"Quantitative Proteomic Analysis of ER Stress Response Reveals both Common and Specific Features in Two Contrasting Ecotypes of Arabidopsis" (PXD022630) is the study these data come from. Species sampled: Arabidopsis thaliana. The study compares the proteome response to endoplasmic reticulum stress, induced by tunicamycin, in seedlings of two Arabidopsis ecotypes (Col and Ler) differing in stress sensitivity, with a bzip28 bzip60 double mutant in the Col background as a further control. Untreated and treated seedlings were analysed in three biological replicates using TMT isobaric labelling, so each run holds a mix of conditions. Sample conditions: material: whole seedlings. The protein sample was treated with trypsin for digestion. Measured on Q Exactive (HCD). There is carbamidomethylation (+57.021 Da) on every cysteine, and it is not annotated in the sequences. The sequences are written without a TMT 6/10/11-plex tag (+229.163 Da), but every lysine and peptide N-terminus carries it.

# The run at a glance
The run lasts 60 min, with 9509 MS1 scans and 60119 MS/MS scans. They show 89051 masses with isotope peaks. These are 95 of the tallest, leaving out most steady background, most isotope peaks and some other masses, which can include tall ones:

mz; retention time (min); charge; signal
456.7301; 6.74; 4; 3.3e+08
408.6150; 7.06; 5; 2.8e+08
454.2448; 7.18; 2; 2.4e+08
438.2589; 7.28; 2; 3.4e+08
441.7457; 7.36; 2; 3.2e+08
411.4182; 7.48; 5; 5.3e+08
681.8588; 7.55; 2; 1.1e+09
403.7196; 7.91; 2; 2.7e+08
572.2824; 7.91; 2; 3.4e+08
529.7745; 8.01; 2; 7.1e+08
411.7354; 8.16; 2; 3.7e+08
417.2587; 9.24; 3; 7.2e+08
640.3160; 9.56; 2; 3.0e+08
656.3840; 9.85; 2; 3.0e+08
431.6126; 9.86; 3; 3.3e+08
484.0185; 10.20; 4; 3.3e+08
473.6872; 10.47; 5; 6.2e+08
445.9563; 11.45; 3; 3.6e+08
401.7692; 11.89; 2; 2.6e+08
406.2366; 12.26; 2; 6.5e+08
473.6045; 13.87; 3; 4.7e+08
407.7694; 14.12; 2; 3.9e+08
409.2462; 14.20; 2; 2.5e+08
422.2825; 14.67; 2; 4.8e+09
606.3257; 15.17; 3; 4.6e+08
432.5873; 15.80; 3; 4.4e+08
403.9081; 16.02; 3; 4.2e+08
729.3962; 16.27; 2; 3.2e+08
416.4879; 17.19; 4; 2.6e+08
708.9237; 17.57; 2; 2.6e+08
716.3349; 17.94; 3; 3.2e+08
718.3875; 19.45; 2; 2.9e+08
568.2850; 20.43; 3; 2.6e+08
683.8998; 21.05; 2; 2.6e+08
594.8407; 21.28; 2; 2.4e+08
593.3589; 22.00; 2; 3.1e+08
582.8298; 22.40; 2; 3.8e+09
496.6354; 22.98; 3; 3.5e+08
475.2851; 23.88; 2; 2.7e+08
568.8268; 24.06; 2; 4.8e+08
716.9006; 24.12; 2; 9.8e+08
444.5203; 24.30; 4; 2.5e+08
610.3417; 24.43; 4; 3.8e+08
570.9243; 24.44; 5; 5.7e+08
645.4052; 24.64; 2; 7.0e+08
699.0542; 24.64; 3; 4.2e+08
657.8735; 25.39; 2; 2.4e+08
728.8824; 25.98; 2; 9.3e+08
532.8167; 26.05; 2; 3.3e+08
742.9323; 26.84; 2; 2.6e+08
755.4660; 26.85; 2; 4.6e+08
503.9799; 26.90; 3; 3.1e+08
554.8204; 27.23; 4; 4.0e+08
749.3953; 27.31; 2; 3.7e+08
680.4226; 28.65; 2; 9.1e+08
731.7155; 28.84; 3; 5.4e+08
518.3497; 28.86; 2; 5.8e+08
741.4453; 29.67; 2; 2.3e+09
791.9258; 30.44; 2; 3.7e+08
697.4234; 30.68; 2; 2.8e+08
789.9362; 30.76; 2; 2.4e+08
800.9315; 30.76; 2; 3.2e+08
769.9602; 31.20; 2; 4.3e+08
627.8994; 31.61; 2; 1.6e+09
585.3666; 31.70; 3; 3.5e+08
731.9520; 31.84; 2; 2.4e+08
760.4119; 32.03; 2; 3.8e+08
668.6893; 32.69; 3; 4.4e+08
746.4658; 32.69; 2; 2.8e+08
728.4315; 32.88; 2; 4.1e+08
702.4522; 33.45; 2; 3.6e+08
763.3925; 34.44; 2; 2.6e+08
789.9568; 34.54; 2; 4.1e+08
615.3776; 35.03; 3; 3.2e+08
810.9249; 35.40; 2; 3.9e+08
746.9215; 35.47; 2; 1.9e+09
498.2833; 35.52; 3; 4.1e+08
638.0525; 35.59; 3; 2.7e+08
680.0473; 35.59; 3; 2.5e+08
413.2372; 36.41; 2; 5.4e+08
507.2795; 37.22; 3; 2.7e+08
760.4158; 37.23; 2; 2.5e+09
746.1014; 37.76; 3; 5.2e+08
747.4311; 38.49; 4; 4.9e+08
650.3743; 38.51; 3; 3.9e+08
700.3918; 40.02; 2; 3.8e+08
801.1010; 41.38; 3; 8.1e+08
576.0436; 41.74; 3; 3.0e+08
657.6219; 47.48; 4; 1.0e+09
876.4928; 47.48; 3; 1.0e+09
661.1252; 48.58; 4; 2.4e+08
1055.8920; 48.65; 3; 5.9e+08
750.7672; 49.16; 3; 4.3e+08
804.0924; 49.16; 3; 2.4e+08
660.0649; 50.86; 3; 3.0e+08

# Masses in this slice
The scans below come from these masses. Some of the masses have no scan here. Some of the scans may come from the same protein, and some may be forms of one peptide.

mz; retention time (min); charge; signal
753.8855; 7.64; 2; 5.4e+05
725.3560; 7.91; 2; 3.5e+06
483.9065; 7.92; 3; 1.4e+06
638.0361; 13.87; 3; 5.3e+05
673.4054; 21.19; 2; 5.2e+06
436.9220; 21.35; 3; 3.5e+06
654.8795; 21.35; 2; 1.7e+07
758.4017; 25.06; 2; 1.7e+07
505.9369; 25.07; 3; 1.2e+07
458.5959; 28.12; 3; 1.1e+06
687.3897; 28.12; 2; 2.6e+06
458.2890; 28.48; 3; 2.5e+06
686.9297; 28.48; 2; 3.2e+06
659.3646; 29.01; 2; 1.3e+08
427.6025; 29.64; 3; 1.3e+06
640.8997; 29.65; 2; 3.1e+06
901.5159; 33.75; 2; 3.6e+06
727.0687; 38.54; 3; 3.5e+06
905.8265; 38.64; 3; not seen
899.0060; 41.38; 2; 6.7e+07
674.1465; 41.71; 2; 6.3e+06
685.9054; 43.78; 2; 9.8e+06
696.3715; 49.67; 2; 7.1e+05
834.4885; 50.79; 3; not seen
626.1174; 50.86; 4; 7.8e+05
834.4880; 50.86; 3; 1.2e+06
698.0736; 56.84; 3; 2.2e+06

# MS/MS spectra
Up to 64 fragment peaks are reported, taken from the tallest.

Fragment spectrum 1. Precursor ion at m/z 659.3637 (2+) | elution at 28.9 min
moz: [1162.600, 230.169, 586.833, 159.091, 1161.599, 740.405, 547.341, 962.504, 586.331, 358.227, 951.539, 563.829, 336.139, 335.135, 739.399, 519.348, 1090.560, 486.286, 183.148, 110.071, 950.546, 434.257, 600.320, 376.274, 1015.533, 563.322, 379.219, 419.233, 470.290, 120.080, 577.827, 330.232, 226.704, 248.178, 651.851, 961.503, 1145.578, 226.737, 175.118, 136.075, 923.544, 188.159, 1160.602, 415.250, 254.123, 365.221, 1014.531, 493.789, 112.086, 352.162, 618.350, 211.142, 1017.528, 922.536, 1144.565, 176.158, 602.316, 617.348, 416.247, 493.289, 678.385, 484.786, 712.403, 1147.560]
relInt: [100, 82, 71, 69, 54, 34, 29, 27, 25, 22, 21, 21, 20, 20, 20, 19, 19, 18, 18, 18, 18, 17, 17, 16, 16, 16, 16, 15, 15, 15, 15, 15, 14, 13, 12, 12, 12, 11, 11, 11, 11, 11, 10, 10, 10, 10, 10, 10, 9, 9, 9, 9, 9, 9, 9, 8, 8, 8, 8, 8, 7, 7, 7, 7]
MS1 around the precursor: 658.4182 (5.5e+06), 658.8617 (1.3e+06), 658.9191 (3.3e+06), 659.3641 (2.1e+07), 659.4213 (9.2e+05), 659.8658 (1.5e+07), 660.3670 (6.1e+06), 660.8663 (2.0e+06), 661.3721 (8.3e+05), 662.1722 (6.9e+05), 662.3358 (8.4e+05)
Top hit: AGDLSAAVSAAR
ID confidence: moderate
Not ruled out: ANRNVDIMR - very low
Marked peaks for the first candidate:
y1+ 175.118
y11+ 1017.528
b2+ 358.227
b4+ 586.331
y5-NH3+ 486.286
a2+ 330.232
imm. R-NH3 112.086
intact tag 230.169

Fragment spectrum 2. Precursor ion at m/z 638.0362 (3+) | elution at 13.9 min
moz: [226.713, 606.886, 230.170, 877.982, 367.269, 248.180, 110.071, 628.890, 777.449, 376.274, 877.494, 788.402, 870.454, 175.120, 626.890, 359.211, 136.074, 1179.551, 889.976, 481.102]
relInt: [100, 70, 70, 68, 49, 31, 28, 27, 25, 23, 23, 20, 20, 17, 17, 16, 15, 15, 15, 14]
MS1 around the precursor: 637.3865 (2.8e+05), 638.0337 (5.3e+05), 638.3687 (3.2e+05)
Top hit: EATEGAYIDKK
ID confidence: high
Not ruled out: none
Marked peaks:
y1+ 376.274
y2++ 367.269
y7++ 626.890
y10++ 777.449
b1+ 359.211
b6+ 788.402
imm. Y 136.074
intact tag 230.170

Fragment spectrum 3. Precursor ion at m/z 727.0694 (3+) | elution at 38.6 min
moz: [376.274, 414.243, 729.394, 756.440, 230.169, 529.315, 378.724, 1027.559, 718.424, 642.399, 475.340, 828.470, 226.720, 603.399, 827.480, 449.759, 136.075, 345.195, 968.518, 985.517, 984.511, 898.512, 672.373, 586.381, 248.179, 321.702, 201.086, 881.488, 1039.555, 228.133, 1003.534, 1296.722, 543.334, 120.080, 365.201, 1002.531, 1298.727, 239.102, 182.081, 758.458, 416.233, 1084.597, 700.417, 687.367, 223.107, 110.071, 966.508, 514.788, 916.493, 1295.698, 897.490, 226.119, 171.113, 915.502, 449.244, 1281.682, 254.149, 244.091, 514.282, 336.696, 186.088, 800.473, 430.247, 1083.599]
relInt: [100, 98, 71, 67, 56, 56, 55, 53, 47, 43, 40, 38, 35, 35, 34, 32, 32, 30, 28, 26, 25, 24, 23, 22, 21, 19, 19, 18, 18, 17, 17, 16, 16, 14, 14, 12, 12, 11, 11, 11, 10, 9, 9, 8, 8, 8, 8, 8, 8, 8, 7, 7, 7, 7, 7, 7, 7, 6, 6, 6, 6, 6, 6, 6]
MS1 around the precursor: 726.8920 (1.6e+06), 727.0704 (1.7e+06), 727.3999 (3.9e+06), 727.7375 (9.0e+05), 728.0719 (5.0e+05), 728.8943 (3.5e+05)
Top hit: N[Deamidated]AIINAAELASYDQVK
ID confidence: very high
Not ruled out: none
Marked peaks:
y1+ 376.274
y2+ 475.340
y3+ 603.399
y4+ 718.424
y5+ 881.488
y6+ 968.518
y7+ 1039.555
y9+ 1281.682
b1+ 345.195
b2+ 416.233
b3+ 529.315
b4+ 642.399
b5+ 756.440
b6+ 827.480
b7+ 898.512
b8+ 1027.559
y4-H2O+ 700.417
int. NA 186.088
int. AE 201.086
int. IN 228.133
int. DQ 244.091
imm. Y 136.075
intact tag 230.169

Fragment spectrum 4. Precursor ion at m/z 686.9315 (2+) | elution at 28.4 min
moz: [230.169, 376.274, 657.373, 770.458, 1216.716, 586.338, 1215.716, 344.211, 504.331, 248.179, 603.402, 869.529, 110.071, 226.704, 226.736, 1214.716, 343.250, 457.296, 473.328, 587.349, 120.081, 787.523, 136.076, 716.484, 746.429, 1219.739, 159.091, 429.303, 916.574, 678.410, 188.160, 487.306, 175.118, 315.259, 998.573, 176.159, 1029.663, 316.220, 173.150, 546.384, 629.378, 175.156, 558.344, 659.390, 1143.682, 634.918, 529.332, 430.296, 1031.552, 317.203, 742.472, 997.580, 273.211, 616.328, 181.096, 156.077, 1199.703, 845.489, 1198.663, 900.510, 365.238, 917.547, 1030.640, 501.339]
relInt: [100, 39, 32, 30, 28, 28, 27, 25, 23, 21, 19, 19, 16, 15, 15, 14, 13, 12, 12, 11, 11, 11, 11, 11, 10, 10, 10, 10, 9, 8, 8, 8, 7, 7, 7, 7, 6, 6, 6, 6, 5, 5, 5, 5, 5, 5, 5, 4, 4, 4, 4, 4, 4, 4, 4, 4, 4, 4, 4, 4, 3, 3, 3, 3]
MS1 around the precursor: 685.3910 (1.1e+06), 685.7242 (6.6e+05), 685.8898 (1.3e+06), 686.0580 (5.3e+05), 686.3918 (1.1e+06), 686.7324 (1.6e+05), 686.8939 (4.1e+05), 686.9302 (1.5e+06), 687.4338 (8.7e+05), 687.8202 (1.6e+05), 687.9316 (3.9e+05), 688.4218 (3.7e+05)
Top hit: NLEALVQK
ID confidence: very high
Not ruled out: none
Marked peaks:
y1+ 376.274
y2+ 504.331
y3+ 603.402
y4+ 716.484
y5+ 787.523
y6+ 916.574
y7+ 1029.663
b1+ 344.211
b2+ 457.296
b3+ 586.338
b4+ 657.373
b5+ 770.458
b6+ 869.529
b7+ 997.580
y2-NH3+ 487.306
a1+ 316.220
a2+ 429.303
a3+ 558.344
a4+ 629.378
a5+ 742.472
prec-NH3++ 678.410
intact tag 230.169
b3+ 13C 587.349

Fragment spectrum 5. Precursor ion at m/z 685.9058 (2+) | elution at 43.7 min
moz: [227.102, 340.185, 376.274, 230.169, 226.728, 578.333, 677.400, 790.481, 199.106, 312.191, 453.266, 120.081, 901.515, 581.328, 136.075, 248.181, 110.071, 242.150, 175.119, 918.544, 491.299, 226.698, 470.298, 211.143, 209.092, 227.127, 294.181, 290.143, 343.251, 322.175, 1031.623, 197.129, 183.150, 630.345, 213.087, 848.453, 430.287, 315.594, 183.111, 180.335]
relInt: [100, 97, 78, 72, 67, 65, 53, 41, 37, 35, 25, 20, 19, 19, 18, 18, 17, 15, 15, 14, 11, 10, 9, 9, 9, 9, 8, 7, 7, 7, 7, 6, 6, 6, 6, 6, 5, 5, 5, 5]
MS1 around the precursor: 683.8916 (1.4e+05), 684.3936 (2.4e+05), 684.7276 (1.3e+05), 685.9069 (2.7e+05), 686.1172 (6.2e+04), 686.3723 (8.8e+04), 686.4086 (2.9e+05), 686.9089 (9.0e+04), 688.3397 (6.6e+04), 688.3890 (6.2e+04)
Top hit: none found

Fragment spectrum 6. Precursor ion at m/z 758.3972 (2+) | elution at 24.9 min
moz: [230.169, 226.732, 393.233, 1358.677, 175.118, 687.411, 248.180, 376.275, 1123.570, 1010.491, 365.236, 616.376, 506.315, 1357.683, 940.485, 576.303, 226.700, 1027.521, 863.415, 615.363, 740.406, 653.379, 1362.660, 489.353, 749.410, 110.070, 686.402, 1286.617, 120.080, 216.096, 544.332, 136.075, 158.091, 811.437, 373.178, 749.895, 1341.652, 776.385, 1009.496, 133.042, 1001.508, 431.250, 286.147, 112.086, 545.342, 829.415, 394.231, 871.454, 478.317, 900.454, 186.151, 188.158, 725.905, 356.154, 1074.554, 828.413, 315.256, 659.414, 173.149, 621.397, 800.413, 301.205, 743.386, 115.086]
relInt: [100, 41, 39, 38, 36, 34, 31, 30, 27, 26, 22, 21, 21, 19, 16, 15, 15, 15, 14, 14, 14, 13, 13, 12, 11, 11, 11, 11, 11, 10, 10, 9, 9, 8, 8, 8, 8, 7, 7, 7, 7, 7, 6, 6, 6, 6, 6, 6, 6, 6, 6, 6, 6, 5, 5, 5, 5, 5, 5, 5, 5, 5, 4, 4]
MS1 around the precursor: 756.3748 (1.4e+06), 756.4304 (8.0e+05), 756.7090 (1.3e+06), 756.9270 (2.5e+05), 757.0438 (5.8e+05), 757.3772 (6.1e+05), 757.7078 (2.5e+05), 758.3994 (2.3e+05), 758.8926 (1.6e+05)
Top hit: YLFSAESVSQR
ID confidence: very high
Not ruled out: none
Marked peaks:
y1+ 175.118
y5+ 576.303
y7+ 776.385
y8+ 863.415
y9+ 1010.491
y10+ 1123.570
b1+ 393.233
b2+ 506.315
b3+ 653.379
b4+ 740.406
b5+ 811.437
b6+ 940.485
b7+ 1027.521
b10+ 1341.652
y1-NH3+ 158.091
y2-NH3+ 286.147
y3-NH3+ 373.178
b7-H2O+ 1009.496
a1+ 365.236
a2+ 478.317
prec-H2O++ 749.410
prec-NH3++ 749.895
imm. R-NH3 112.086
imm. F 120.080
imm. Y 136.075
intact tag 230.169
b1+ 13C 394.231

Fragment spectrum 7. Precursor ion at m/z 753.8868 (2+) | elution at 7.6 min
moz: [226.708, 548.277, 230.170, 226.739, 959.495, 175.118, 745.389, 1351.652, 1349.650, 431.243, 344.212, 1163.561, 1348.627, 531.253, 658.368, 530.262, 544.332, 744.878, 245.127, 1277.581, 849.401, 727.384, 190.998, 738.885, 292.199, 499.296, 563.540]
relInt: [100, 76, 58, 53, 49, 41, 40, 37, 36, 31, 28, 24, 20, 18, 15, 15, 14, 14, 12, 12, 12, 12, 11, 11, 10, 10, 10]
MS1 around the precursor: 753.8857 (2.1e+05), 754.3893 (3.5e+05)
Top hit: NSINSVDQGTSR
ID confidence: very high
Not ruled out: none
Marked peaks:
y1+ 175.118
y5+ 548.277
y8+ 849.401
y11+ 1163.561
b1+ 344.212
b2+ 431.243
b3+ 544.332
b4+ 658.368
b7+ 959.495
y2-NH3+ 245.127
y5-H2O+ 530.262
y5-NH3+ 531.253
b5-H2O+ 727.384
prec-H2O++ 744.878
intact tag 230.170

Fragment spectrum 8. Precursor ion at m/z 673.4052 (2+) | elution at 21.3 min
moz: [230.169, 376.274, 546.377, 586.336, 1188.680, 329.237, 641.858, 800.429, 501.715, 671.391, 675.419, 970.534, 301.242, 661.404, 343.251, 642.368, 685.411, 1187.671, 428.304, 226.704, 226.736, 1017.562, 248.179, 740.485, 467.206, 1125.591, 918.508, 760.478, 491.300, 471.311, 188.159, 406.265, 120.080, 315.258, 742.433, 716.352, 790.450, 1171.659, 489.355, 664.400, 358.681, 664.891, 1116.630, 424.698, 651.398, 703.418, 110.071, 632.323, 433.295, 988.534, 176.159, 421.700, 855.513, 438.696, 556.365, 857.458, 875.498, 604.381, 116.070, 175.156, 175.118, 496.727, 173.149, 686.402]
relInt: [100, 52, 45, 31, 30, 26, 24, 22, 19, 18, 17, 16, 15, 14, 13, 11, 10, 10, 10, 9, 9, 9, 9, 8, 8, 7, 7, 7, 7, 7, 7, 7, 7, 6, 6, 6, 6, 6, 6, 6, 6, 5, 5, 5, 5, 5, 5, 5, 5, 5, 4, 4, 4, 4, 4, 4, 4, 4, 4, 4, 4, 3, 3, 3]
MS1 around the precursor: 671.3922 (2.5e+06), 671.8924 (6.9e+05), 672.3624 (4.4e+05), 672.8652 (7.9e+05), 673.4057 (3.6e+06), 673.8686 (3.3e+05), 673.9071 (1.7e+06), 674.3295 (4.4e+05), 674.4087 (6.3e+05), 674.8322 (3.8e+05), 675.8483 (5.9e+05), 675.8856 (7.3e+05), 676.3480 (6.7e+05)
Top hit: VVQDALDK
ID confidence: very high
Not ruled out: none
Marked peaks:
y1+ 376.274
y2+ 491.300
y3+ 604.381
y4+ 675.419
y5+ 790.450
y6+ 918.508
y7+ 1017.562
b1+ 329.237
b2+ 428.304
b3+ 556.365
b4+ 671.391
b5+ 742.433
b6+ 855.513
b7+ 970.534
a1+ 301.242
prec-H2O++ 664.400
prec-NH3++ 664.891
intact tag 230.169

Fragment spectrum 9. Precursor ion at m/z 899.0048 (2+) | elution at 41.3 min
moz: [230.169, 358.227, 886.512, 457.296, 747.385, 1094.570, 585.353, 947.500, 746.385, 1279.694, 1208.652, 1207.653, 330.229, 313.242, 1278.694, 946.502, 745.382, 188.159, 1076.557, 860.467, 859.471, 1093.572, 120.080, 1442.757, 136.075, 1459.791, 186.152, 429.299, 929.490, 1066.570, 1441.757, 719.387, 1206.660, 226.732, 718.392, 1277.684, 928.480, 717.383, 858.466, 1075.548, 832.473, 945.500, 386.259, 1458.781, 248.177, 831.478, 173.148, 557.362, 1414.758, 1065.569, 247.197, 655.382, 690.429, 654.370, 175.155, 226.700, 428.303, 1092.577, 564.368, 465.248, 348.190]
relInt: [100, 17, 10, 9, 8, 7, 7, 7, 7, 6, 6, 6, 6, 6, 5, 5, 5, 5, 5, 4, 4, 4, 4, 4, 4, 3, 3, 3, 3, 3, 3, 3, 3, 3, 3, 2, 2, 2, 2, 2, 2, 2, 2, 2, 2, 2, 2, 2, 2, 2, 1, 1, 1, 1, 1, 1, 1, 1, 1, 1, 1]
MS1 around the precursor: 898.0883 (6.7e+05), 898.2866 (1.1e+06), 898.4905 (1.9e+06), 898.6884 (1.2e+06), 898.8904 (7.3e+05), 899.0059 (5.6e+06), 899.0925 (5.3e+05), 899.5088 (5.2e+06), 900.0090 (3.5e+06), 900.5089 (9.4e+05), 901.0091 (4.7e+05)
Top hit: unidentified

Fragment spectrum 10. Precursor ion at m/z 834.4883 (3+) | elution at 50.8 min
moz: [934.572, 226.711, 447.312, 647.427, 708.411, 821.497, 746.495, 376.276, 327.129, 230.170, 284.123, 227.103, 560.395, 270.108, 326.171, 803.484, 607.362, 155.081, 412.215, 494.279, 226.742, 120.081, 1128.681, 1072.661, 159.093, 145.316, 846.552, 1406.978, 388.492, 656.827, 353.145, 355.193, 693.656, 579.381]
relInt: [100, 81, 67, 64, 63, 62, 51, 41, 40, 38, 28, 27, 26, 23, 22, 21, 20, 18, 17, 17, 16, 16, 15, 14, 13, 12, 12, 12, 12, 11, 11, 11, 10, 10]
Top hit: YTITLLPGDGIGPEVVSIAK
ID confidence: very high
Not ruled out: none
Marked peaks:
y1+ 376.276
y2+ 447.312
y3+ 560.395
y4+ 647.427
y5+ 746.495
y9+ 1128.681
b2+ 494.279
b3+ 607.362
b4+ 708.411
b5+ 821.497
b6+ 934.572
b5-H2O+ 803.484
int. PG 155.081
int. PE 227.103
int. PGD 270.108
int. GPE 284.123
int. PEV 326.171
int. PGDG 327.129
intact tag 230.170

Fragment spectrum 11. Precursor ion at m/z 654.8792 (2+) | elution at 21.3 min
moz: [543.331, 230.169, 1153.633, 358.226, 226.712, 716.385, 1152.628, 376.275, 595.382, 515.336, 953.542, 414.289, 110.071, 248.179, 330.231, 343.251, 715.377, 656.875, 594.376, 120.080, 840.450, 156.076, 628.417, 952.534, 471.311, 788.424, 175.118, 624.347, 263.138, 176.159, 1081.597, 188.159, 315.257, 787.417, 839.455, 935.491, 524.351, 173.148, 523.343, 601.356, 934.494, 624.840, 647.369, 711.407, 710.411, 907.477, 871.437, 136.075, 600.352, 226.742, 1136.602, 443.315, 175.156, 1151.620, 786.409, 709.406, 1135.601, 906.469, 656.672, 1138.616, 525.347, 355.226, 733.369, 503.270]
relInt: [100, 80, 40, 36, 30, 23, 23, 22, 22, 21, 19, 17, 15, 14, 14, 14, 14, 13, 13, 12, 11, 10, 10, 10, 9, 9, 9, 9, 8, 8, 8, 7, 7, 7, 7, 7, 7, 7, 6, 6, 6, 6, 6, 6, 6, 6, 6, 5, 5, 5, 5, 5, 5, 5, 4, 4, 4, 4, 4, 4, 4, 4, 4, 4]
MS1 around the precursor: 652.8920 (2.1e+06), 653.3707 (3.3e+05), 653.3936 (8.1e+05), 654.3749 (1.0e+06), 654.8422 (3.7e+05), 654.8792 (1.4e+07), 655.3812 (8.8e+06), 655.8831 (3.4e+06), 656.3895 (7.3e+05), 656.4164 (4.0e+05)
Top hit: QIEDAFK
ID confidence: very high
Not ruled out: none
Marked peaks:
y1+ 376.275
y2+ 523.343
y3+ 594.376
y4+ 709.406
b1+ 358.226
b2+ 471.311
b3+ 600.352
b4+ 715.377
b5+ 786.409
y6-NH3+ 934.494
a1+ 330.231
a2+ 443.315
imm. F 120.080
intact tag 230.169
y6-NH3+ 13C 935.491

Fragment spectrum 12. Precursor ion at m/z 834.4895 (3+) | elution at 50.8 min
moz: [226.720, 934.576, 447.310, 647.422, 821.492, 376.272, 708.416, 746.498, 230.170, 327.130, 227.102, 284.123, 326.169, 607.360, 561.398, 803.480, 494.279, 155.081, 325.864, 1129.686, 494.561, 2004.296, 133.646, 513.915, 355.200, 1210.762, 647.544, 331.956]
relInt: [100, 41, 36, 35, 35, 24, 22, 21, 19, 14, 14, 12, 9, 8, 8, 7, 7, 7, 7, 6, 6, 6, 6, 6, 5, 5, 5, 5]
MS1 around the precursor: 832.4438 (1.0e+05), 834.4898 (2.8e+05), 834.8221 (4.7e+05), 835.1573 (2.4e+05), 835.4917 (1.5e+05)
Same precursor as scan 10 and at about the same time. The peaks in common include scan 10's b3+, b4+, b5+, b6+, y1+, y2+, y4+ and y5+.
Top hit: YTITLLPGDGIGPEVVSIAK
ID confidence: high
Not ruled out: none
Marked peaks:
y1+ 376.272
y2+ 447.310
y4+ 647.422
y5+ 746.498
b2+ 494.279
b3+ 607.360
b4+ 708.416
b5+ 821.492
b6+ 934.576
b5-H2O+ 803.480
int. PG 155.081
int. PE 227.102
int. GPE 284.123
int. PEV 326.169
int. PGDG 327.130
intact tag 230.170

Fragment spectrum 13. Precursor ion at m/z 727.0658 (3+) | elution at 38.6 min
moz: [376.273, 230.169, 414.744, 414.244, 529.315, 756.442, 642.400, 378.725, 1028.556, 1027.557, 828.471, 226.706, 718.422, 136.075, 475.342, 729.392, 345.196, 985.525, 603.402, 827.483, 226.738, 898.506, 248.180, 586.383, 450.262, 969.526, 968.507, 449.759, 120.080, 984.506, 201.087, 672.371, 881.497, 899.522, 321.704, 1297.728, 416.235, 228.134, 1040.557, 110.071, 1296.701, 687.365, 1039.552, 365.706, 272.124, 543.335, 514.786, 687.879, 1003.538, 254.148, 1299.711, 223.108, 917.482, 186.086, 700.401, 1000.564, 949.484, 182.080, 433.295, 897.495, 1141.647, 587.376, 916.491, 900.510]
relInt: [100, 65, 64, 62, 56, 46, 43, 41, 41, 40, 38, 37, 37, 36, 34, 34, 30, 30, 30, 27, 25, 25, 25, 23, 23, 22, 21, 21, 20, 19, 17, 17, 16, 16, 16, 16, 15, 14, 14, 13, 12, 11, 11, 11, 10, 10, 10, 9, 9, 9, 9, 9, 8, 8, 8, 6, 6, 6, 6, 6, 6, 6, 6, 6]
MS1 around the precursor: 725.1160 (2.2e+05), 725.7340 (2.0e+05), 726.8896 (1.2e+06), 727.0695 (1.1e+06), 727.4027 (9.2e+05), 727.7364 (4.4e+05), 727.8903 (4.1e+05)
Same precursor as scan 3 and at about the same time. Recurring here: scan 3's b8+, y1+, y2+, y3+, y4+, y5+, y6+ and y7+.
Top hit: N[Deamidated]AIINAAELASYDQVK
ID confidence: very high
Not ruled out: none
Marked peaks:
y1+ 376.273
y2+ 475.342
y3+ 603.402
y4+ 718.422
y5+ 881.497
y6+ 968.507
y7+ 1039.552
b1+ 345.196
b2+ 416.235
b3+ 529.315
b4+ 642.400
b5+ 756.442
b6+ 827.483
b7+ 898.506
b8+ 1027.557
y3-NH3+ 586.383
y4-H2O+ 700.401
int. NA 186.086
int. AE 201.087
int. IN 228.134
int. AAE 272.124
imm. Y 136.075
intact tag 230.169
y3-NH3+ 13C 587.376
b7+ 13C 899.522
b7+ 13C2 900.510
y6+ 13C 969.526
b8+ 13C 1028.556
y7+ 13C 1040.557

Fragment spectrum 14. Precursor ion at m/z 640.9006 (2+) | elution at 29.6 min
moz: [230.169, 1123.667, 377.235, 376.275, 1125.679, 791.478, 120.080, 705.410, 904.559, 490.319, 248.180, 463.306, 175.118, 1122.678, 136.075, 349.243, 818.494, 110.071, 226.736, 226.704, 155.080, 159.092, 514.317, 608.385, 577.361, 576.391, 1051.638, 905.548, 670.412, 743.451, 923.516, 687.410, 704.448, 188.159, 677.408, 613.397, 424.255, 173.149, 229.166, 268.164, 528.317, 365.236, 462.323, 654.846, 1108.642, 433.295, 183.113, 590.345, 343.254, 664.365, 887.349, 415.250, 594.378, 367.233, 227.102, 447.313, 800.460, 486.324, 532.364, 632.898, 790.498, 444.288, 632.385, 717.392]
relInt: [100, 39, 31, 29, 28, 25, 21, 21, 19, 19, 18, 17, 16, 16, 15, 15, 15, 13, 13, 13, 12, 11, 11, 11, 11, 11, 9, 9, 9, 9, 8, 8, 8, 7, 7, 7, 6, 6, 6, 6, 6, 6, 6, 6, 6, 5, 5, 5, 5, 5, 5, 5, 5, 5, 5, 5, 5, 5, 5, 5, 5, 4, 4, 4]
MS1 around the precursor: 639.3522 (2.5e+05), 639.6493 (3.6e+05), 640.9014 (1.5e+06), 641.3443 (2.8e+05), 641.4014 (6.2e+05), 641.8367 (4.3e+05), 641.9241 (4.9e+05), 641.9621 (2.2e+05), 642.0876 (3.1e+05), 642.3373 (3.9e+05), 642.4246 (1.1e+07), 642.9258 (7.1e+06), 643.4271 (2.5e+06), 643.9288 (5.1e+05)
Top hit: FLSQLSK
ID confidence: high
Not ruled out: none
Marked peaks:
y1+ 376.275
y2+ 463.306
y3+ 576.391
y4+ 704.448
y5+ 791.478
y6+ 904.559
b1+ 377.235
b2+ 490.319
b3+ 577.361
b4+ 705.410
b5+ 818.494
b4-H2O+ 687.410
a1+ 349.243
a2+ 462.323
a4+ 677.408
a5+ 790.498
prec-NH3++ 632.385
imm. F 120.080
intact tag 230.169
prec-NH3++ 13C 632.898
y6+ 13C 905.548

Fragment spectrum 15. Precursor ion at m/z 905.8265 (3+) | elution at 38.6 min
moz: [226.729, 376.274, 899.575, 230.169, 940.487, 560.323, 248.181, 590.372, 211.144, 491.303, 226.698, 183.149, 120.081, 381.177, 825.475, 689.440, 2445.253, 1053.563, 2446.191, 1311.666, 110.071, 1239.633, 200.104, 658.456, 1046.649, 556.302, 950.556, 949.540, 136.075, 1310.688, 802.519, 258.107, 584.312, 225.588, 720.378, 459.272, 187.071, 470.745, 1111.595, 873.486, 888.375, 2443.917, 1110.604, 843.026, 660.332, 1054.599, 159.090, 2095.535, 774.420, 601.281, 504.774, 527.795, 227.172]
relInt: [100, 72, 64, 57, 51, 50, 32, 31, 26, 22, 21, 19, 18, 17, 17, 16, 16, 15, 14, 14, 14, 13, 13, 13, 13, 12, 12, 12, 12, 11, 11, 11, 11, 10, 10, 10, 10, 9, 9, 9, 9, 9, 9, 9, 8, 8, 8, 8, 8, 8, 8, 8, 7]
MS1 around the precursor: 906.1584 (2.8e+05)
Top hit: TQTPPADIGEAQETFPLVVDK with an M+1 precursor
ID confidence: very high
Not ruled out: none
Marked peaks:
y1+ 376.274
y2+ 491.303
y3+ 590.372
y4+ 689.440
y5+ 802.519
y6+ 899.575
y7+ 1046.649
b2+ 459.272
b3+ 560.323
b6+ 825.475
b7+ 940.487
b8+ 1053.563
b9+ 1110.604
b10+ 1239.633
b11+ 1310.688
int. PL-CO 183.149
int. AD 187.071
int. AQ 200.104
int. PL 211.144
int. QE 258.107
int. PPAD 381.177
imm. F 120.081
intact tag 230.169
b9+ 13C 1111.595

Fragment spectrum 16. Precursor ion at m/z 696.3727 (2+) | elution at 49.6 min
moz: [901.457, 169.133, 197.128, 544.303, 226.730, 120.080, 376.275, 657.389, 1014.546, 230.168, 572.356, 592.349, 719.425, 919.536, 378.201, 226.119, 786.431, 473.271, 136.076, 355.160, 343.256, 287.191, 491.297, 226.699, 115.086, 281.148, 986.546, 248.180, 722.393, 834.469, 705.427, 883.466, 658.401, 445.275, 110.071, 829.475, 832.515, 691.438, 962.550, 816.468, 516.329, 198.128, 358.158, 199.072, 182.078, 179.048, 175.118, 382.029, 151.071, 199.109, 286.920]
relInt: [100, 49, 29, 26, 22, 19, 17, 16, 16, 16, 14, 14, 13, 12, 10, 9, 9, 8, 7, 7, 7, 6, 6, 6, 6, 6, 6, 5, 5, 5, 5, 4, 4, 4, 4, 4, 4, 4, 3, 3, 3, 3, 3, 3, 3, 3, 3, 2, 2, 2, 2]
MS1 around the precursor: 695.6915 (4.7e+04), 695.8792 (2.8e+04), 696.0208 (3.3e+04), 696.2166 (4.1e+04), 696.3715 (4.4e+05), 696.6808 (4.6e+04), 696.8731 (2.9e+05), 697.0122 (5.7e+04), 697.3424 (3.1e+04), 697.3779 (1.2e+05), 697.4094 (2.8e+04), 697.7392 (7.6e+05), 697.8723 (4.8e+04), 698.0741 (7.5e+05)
Top hit: GWALEDLPVY
ID confidence: very high
Not ruled out: none
Marked peaks:
y1+ 182.078
y2+ 281.148
y3+ 378.201
b1+ 287.191
b2+ 473.271
b3+ 544.303
b4+ 657.389
b5+ 786.431
b6+ 901.457
b7+ 1014.546
a2+ 445.275
a7+ 986.546
int. PV-CO 169.133
int. PV 197.128
int. LED 358.158
imm. Y 136.076
intact tag 230.168
int. PV 13C 198.128
b4+ 13C 658.401

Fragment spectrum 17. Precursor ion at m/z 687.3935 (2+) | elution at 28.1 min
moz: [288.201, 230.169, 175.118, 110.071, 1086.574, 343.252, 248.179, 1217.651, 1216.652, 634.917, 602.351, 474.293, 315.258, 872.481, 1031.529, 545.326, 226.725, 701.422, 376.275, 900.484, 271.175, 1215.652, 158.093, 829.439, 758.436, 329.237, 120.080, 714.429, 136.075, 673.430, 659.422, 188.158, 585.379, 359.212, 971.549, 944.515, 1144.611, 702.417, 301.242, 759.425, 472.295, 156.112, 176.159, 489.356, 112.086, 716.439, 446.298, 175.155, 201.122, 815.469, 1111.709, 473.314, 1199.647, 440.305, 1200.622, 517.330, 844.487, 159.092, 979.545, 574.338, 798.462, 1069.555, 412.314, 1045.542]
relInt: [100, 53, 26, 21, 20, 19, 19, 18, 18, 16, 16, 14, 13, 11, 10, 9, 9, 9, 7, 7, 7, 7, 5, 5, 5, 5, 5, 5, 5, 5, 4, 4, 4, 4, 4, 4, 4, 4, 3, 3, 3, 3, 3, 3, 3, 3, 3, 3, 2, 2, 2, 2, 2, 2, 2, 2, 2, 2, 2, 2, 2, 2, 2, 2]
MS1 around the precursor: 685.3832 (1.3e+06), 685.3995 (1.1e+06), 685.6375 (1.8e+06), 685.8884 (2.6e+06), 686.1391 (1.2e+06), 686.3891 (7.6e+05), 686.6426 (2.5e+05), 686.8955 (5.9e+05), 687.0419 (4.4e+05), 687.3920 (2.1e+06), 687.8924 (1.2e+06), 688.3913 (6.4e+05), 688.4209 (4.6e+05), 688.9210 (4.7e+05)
Top hit: LMAGVGNVDIR
ID confidence: high
Not ruled out: none
Marked peaks:
y1+ 175.118
y2+ 288.201
y8+ 829.439
y9+ 900.484
y10+ 1031.529
b1+ 343.252
b2+ 474.293
b3+ 545.326
b4+ 602.351
b5+ 701.422
b6+ 758.436
b7+ 872.481
b8+ 971.549
b9+ 1086.574
b10+ 1199.647
y1-NH3+ 158.093
y2-NH3+ 271.175
b9-NH3+ 1069.555
a1+ 315.258
a2+ 446.298
a3+ 517.330
a5+ 673.430
a7+ 844.487
imm. R-NH3 112.086
intact tag 230.169
b5+ 13C 702.417

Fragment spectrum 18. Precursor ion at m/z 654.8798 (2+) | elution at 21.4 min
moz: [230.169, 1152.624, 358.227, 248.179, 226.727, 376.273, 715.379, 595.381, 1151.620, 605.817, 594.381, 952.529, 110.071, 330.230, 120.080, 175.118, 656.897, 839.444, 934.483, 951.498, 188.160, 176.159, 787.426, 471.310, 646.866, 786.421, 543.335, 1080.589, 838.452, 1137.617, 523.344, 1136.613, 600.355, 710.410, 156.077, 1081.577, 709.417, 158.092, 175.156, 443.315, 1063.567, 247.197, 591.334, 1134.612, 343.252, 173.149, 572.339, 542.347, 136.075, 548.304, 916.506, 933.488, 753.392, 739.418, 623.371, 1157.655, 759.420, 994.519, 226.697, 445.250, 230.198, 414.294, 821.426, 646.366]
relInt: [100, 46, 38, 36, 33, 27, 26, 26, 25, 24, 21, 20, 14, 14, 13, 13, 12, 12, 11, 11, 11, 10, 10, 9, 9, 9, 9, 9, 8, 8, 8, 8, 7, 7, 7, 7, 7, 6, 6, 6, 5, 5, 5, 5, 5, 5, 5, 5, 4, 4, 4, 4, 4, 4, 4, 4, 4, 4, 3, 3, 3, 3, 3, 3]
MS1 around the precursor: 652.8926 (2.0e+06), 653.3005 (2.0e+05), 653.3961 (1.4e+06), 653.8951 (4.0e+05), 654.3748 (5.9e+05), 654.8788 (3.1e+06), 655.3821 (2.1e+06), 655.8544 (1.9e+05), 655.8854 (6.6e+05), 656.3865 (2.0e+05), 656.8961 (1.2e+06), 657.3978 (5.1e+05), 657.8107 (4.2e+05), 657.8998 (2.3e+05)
Same precursor as scan 11 and at about the same time. Recurring here: scan 11's b2+, b3+, b4+, b5+, y1+, y2+, y3+ and y4+.
Top hit: QIEDAFK
ID confidence: very high
Not ruled out: none
Marked peaks:
y1+ 376.273
y2+ 523.344
y3+ 594.381
y4+ 709.417
y5+ 838.452
b1+ 358.227
b2+ 471.310
b3+ 600.355
b4+ 715.379
b5+ 786.421
b6+ 933.488
y5-NH3+ 821.426
a1+ 330.230
a2+ 443.315
prec-NH3++ 646.366
imm. F 120.080
intact tag 230.169

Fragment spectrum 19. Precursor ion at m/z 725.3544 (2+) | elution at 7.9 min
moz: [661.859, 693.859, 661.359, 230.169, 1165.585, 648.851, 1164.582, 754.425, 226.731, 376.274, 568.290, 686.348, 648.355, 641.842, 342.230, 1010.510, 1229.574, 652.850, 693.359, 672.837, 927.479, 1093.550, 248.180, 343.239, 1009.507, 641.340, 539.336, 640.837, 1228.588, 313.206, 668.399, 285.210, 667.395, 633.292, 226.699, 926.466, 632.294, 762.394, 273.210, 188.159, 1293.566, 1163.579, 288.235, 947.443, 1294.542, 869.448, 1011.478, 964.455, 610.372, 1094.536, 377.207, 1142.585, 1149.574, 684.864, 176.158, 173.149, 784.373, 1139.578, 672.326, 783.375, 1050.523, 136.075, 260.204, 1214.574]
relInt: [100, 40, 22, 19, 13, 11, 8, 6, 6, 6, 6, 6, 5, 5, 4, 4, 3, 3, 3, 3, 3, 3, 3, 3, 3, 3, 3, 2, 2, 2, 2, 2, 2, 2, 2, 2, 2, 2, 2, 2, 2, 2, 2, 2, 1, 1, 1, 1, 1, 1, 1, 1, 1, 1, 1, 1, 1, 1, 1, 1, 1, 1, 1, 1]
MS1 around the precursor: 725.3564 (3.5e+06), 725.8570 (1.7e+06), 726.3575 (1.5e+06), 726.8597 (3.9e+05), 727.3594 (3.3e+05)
Top hit: M[Oxidation]M[Oxidation]GDSGAYK
ID confidence: high
Not ruled out: none
Marked peaks:
y1+ 376.274
y2+ 539.336
y3+ 610.372
y4+ 667.395
y5+ 754.425
y6+ 869.448
y7+ 926.466
b1+ 377.207
y8-CH4SO+ 1009.507
b4-CH4SO+ 632.294
prec-CH4SO++ 693.359
imm. Y 136.075
intact tag 230.169

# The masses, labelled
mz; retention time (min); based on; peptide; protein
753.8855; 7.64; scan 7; NSINSVDQGTSR; hypothetical protein (A0A7G2F653)
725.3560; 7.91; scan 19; M[Oxidation]M[Oxidation]GDSGAYK; PUMP1
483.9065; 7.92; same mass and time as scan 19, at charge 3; M[Oxidation]M[Oxidation]GDSGAYK; PUMP1
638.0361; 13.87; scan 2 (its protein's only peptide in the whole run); EATEGAYIDKK; DNA-directed RNA polymerase (A0A7G2E8K7) (rests on one peptide)
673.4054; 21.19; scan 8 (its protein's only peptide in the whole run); VVQDALDK; GCP1 (rests on one peptide)
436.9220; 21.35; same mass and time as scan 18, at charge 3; QIEDAFK; VHA-F
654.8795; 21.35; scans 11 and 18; QIEDAFK; VHA-F
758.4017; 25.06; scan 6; YLFSAESVSQR; VHA-F
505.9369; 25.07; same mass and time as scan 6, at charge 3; YLFSAESVSQR; VHA-F
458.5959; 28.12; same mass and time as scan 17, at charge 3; LMAGVGNVDIR; VHA-F
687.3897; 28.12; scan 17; LMAGVGNVDIR; VHA-F
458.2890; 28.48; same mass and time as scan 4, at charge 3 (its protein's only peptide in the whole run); NLEALVQK; T16L1.30 (rests on one peptide)
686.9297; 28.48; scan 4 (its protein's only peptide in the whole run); NLEALVQK; T16L1.30 (rests on one peptide)
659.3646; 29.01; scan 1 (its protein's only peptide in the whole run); AGDLSAAVSAAR (uncertain); Myosin heavy chain-like protein (A0A178U5U8), if the peptide is right (rests on one peptide)
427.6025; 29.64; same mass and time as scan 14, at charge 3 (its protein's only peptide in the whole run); FLSQLSK; At5g04440 (Q500X2) (rests on one peptide)
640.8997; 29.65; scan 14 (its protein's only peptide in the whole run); FLSQLSK; At5g04440 (Q500X2) (rests on one peptide)
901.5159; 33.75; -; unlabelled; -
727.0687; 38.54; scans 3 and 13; N[Deamidated]AIINAAELASYDQVK; PUMP1
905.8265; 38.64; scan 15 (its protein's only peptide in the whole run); TQTPPADIGEAQETFPLVVDK with an M+1 precursor; T16L1.30 (rests on one peptide)
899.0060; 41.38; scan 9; unlabelled; -
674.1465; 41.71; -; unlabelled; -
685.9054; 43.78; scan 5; unlabelled; -
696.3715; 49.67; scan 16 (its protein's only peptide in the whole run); GWALEDLPVY; FLS5 (rests on one peptide)
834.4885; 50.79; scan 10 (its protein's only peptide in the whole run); YTITLLPGDGIGPEVVSIAK; IMDH2 (rests on one peptide)
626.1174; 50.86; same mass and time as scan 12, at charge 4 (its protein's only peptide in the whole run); YTITLLPGDGIGPEVVSIAK; IMDH2 (rests on one peptide)
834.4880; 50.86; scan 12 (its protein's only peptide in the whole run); YTITLLPGDGIGPEVVSIAK; IMDH2 (rests on one peptide)
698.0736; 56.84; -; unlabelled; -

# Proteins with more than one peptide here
- Scans 3, 13 and 19: 2 peptides of Mitochondrial uncoupling protein 1 (PUMP1, O81845). These scans cover residues 186-201 and 242-250 of its 306 residues.
- Scans 4 and 15: 2 peptides of Uncharacterized protein AT4g33540 (T16L1.30, O81871). These scans cover residues 135-155 and 349-356 of its 371 residues.
- Scans 6, 11, 17 and 18: 3 peptides of V-type proton ATPase subunit F (VHA-F, Q9ZQX4). These scans cover residues 28-38, 54-60 and 118-128 of its 128 residues.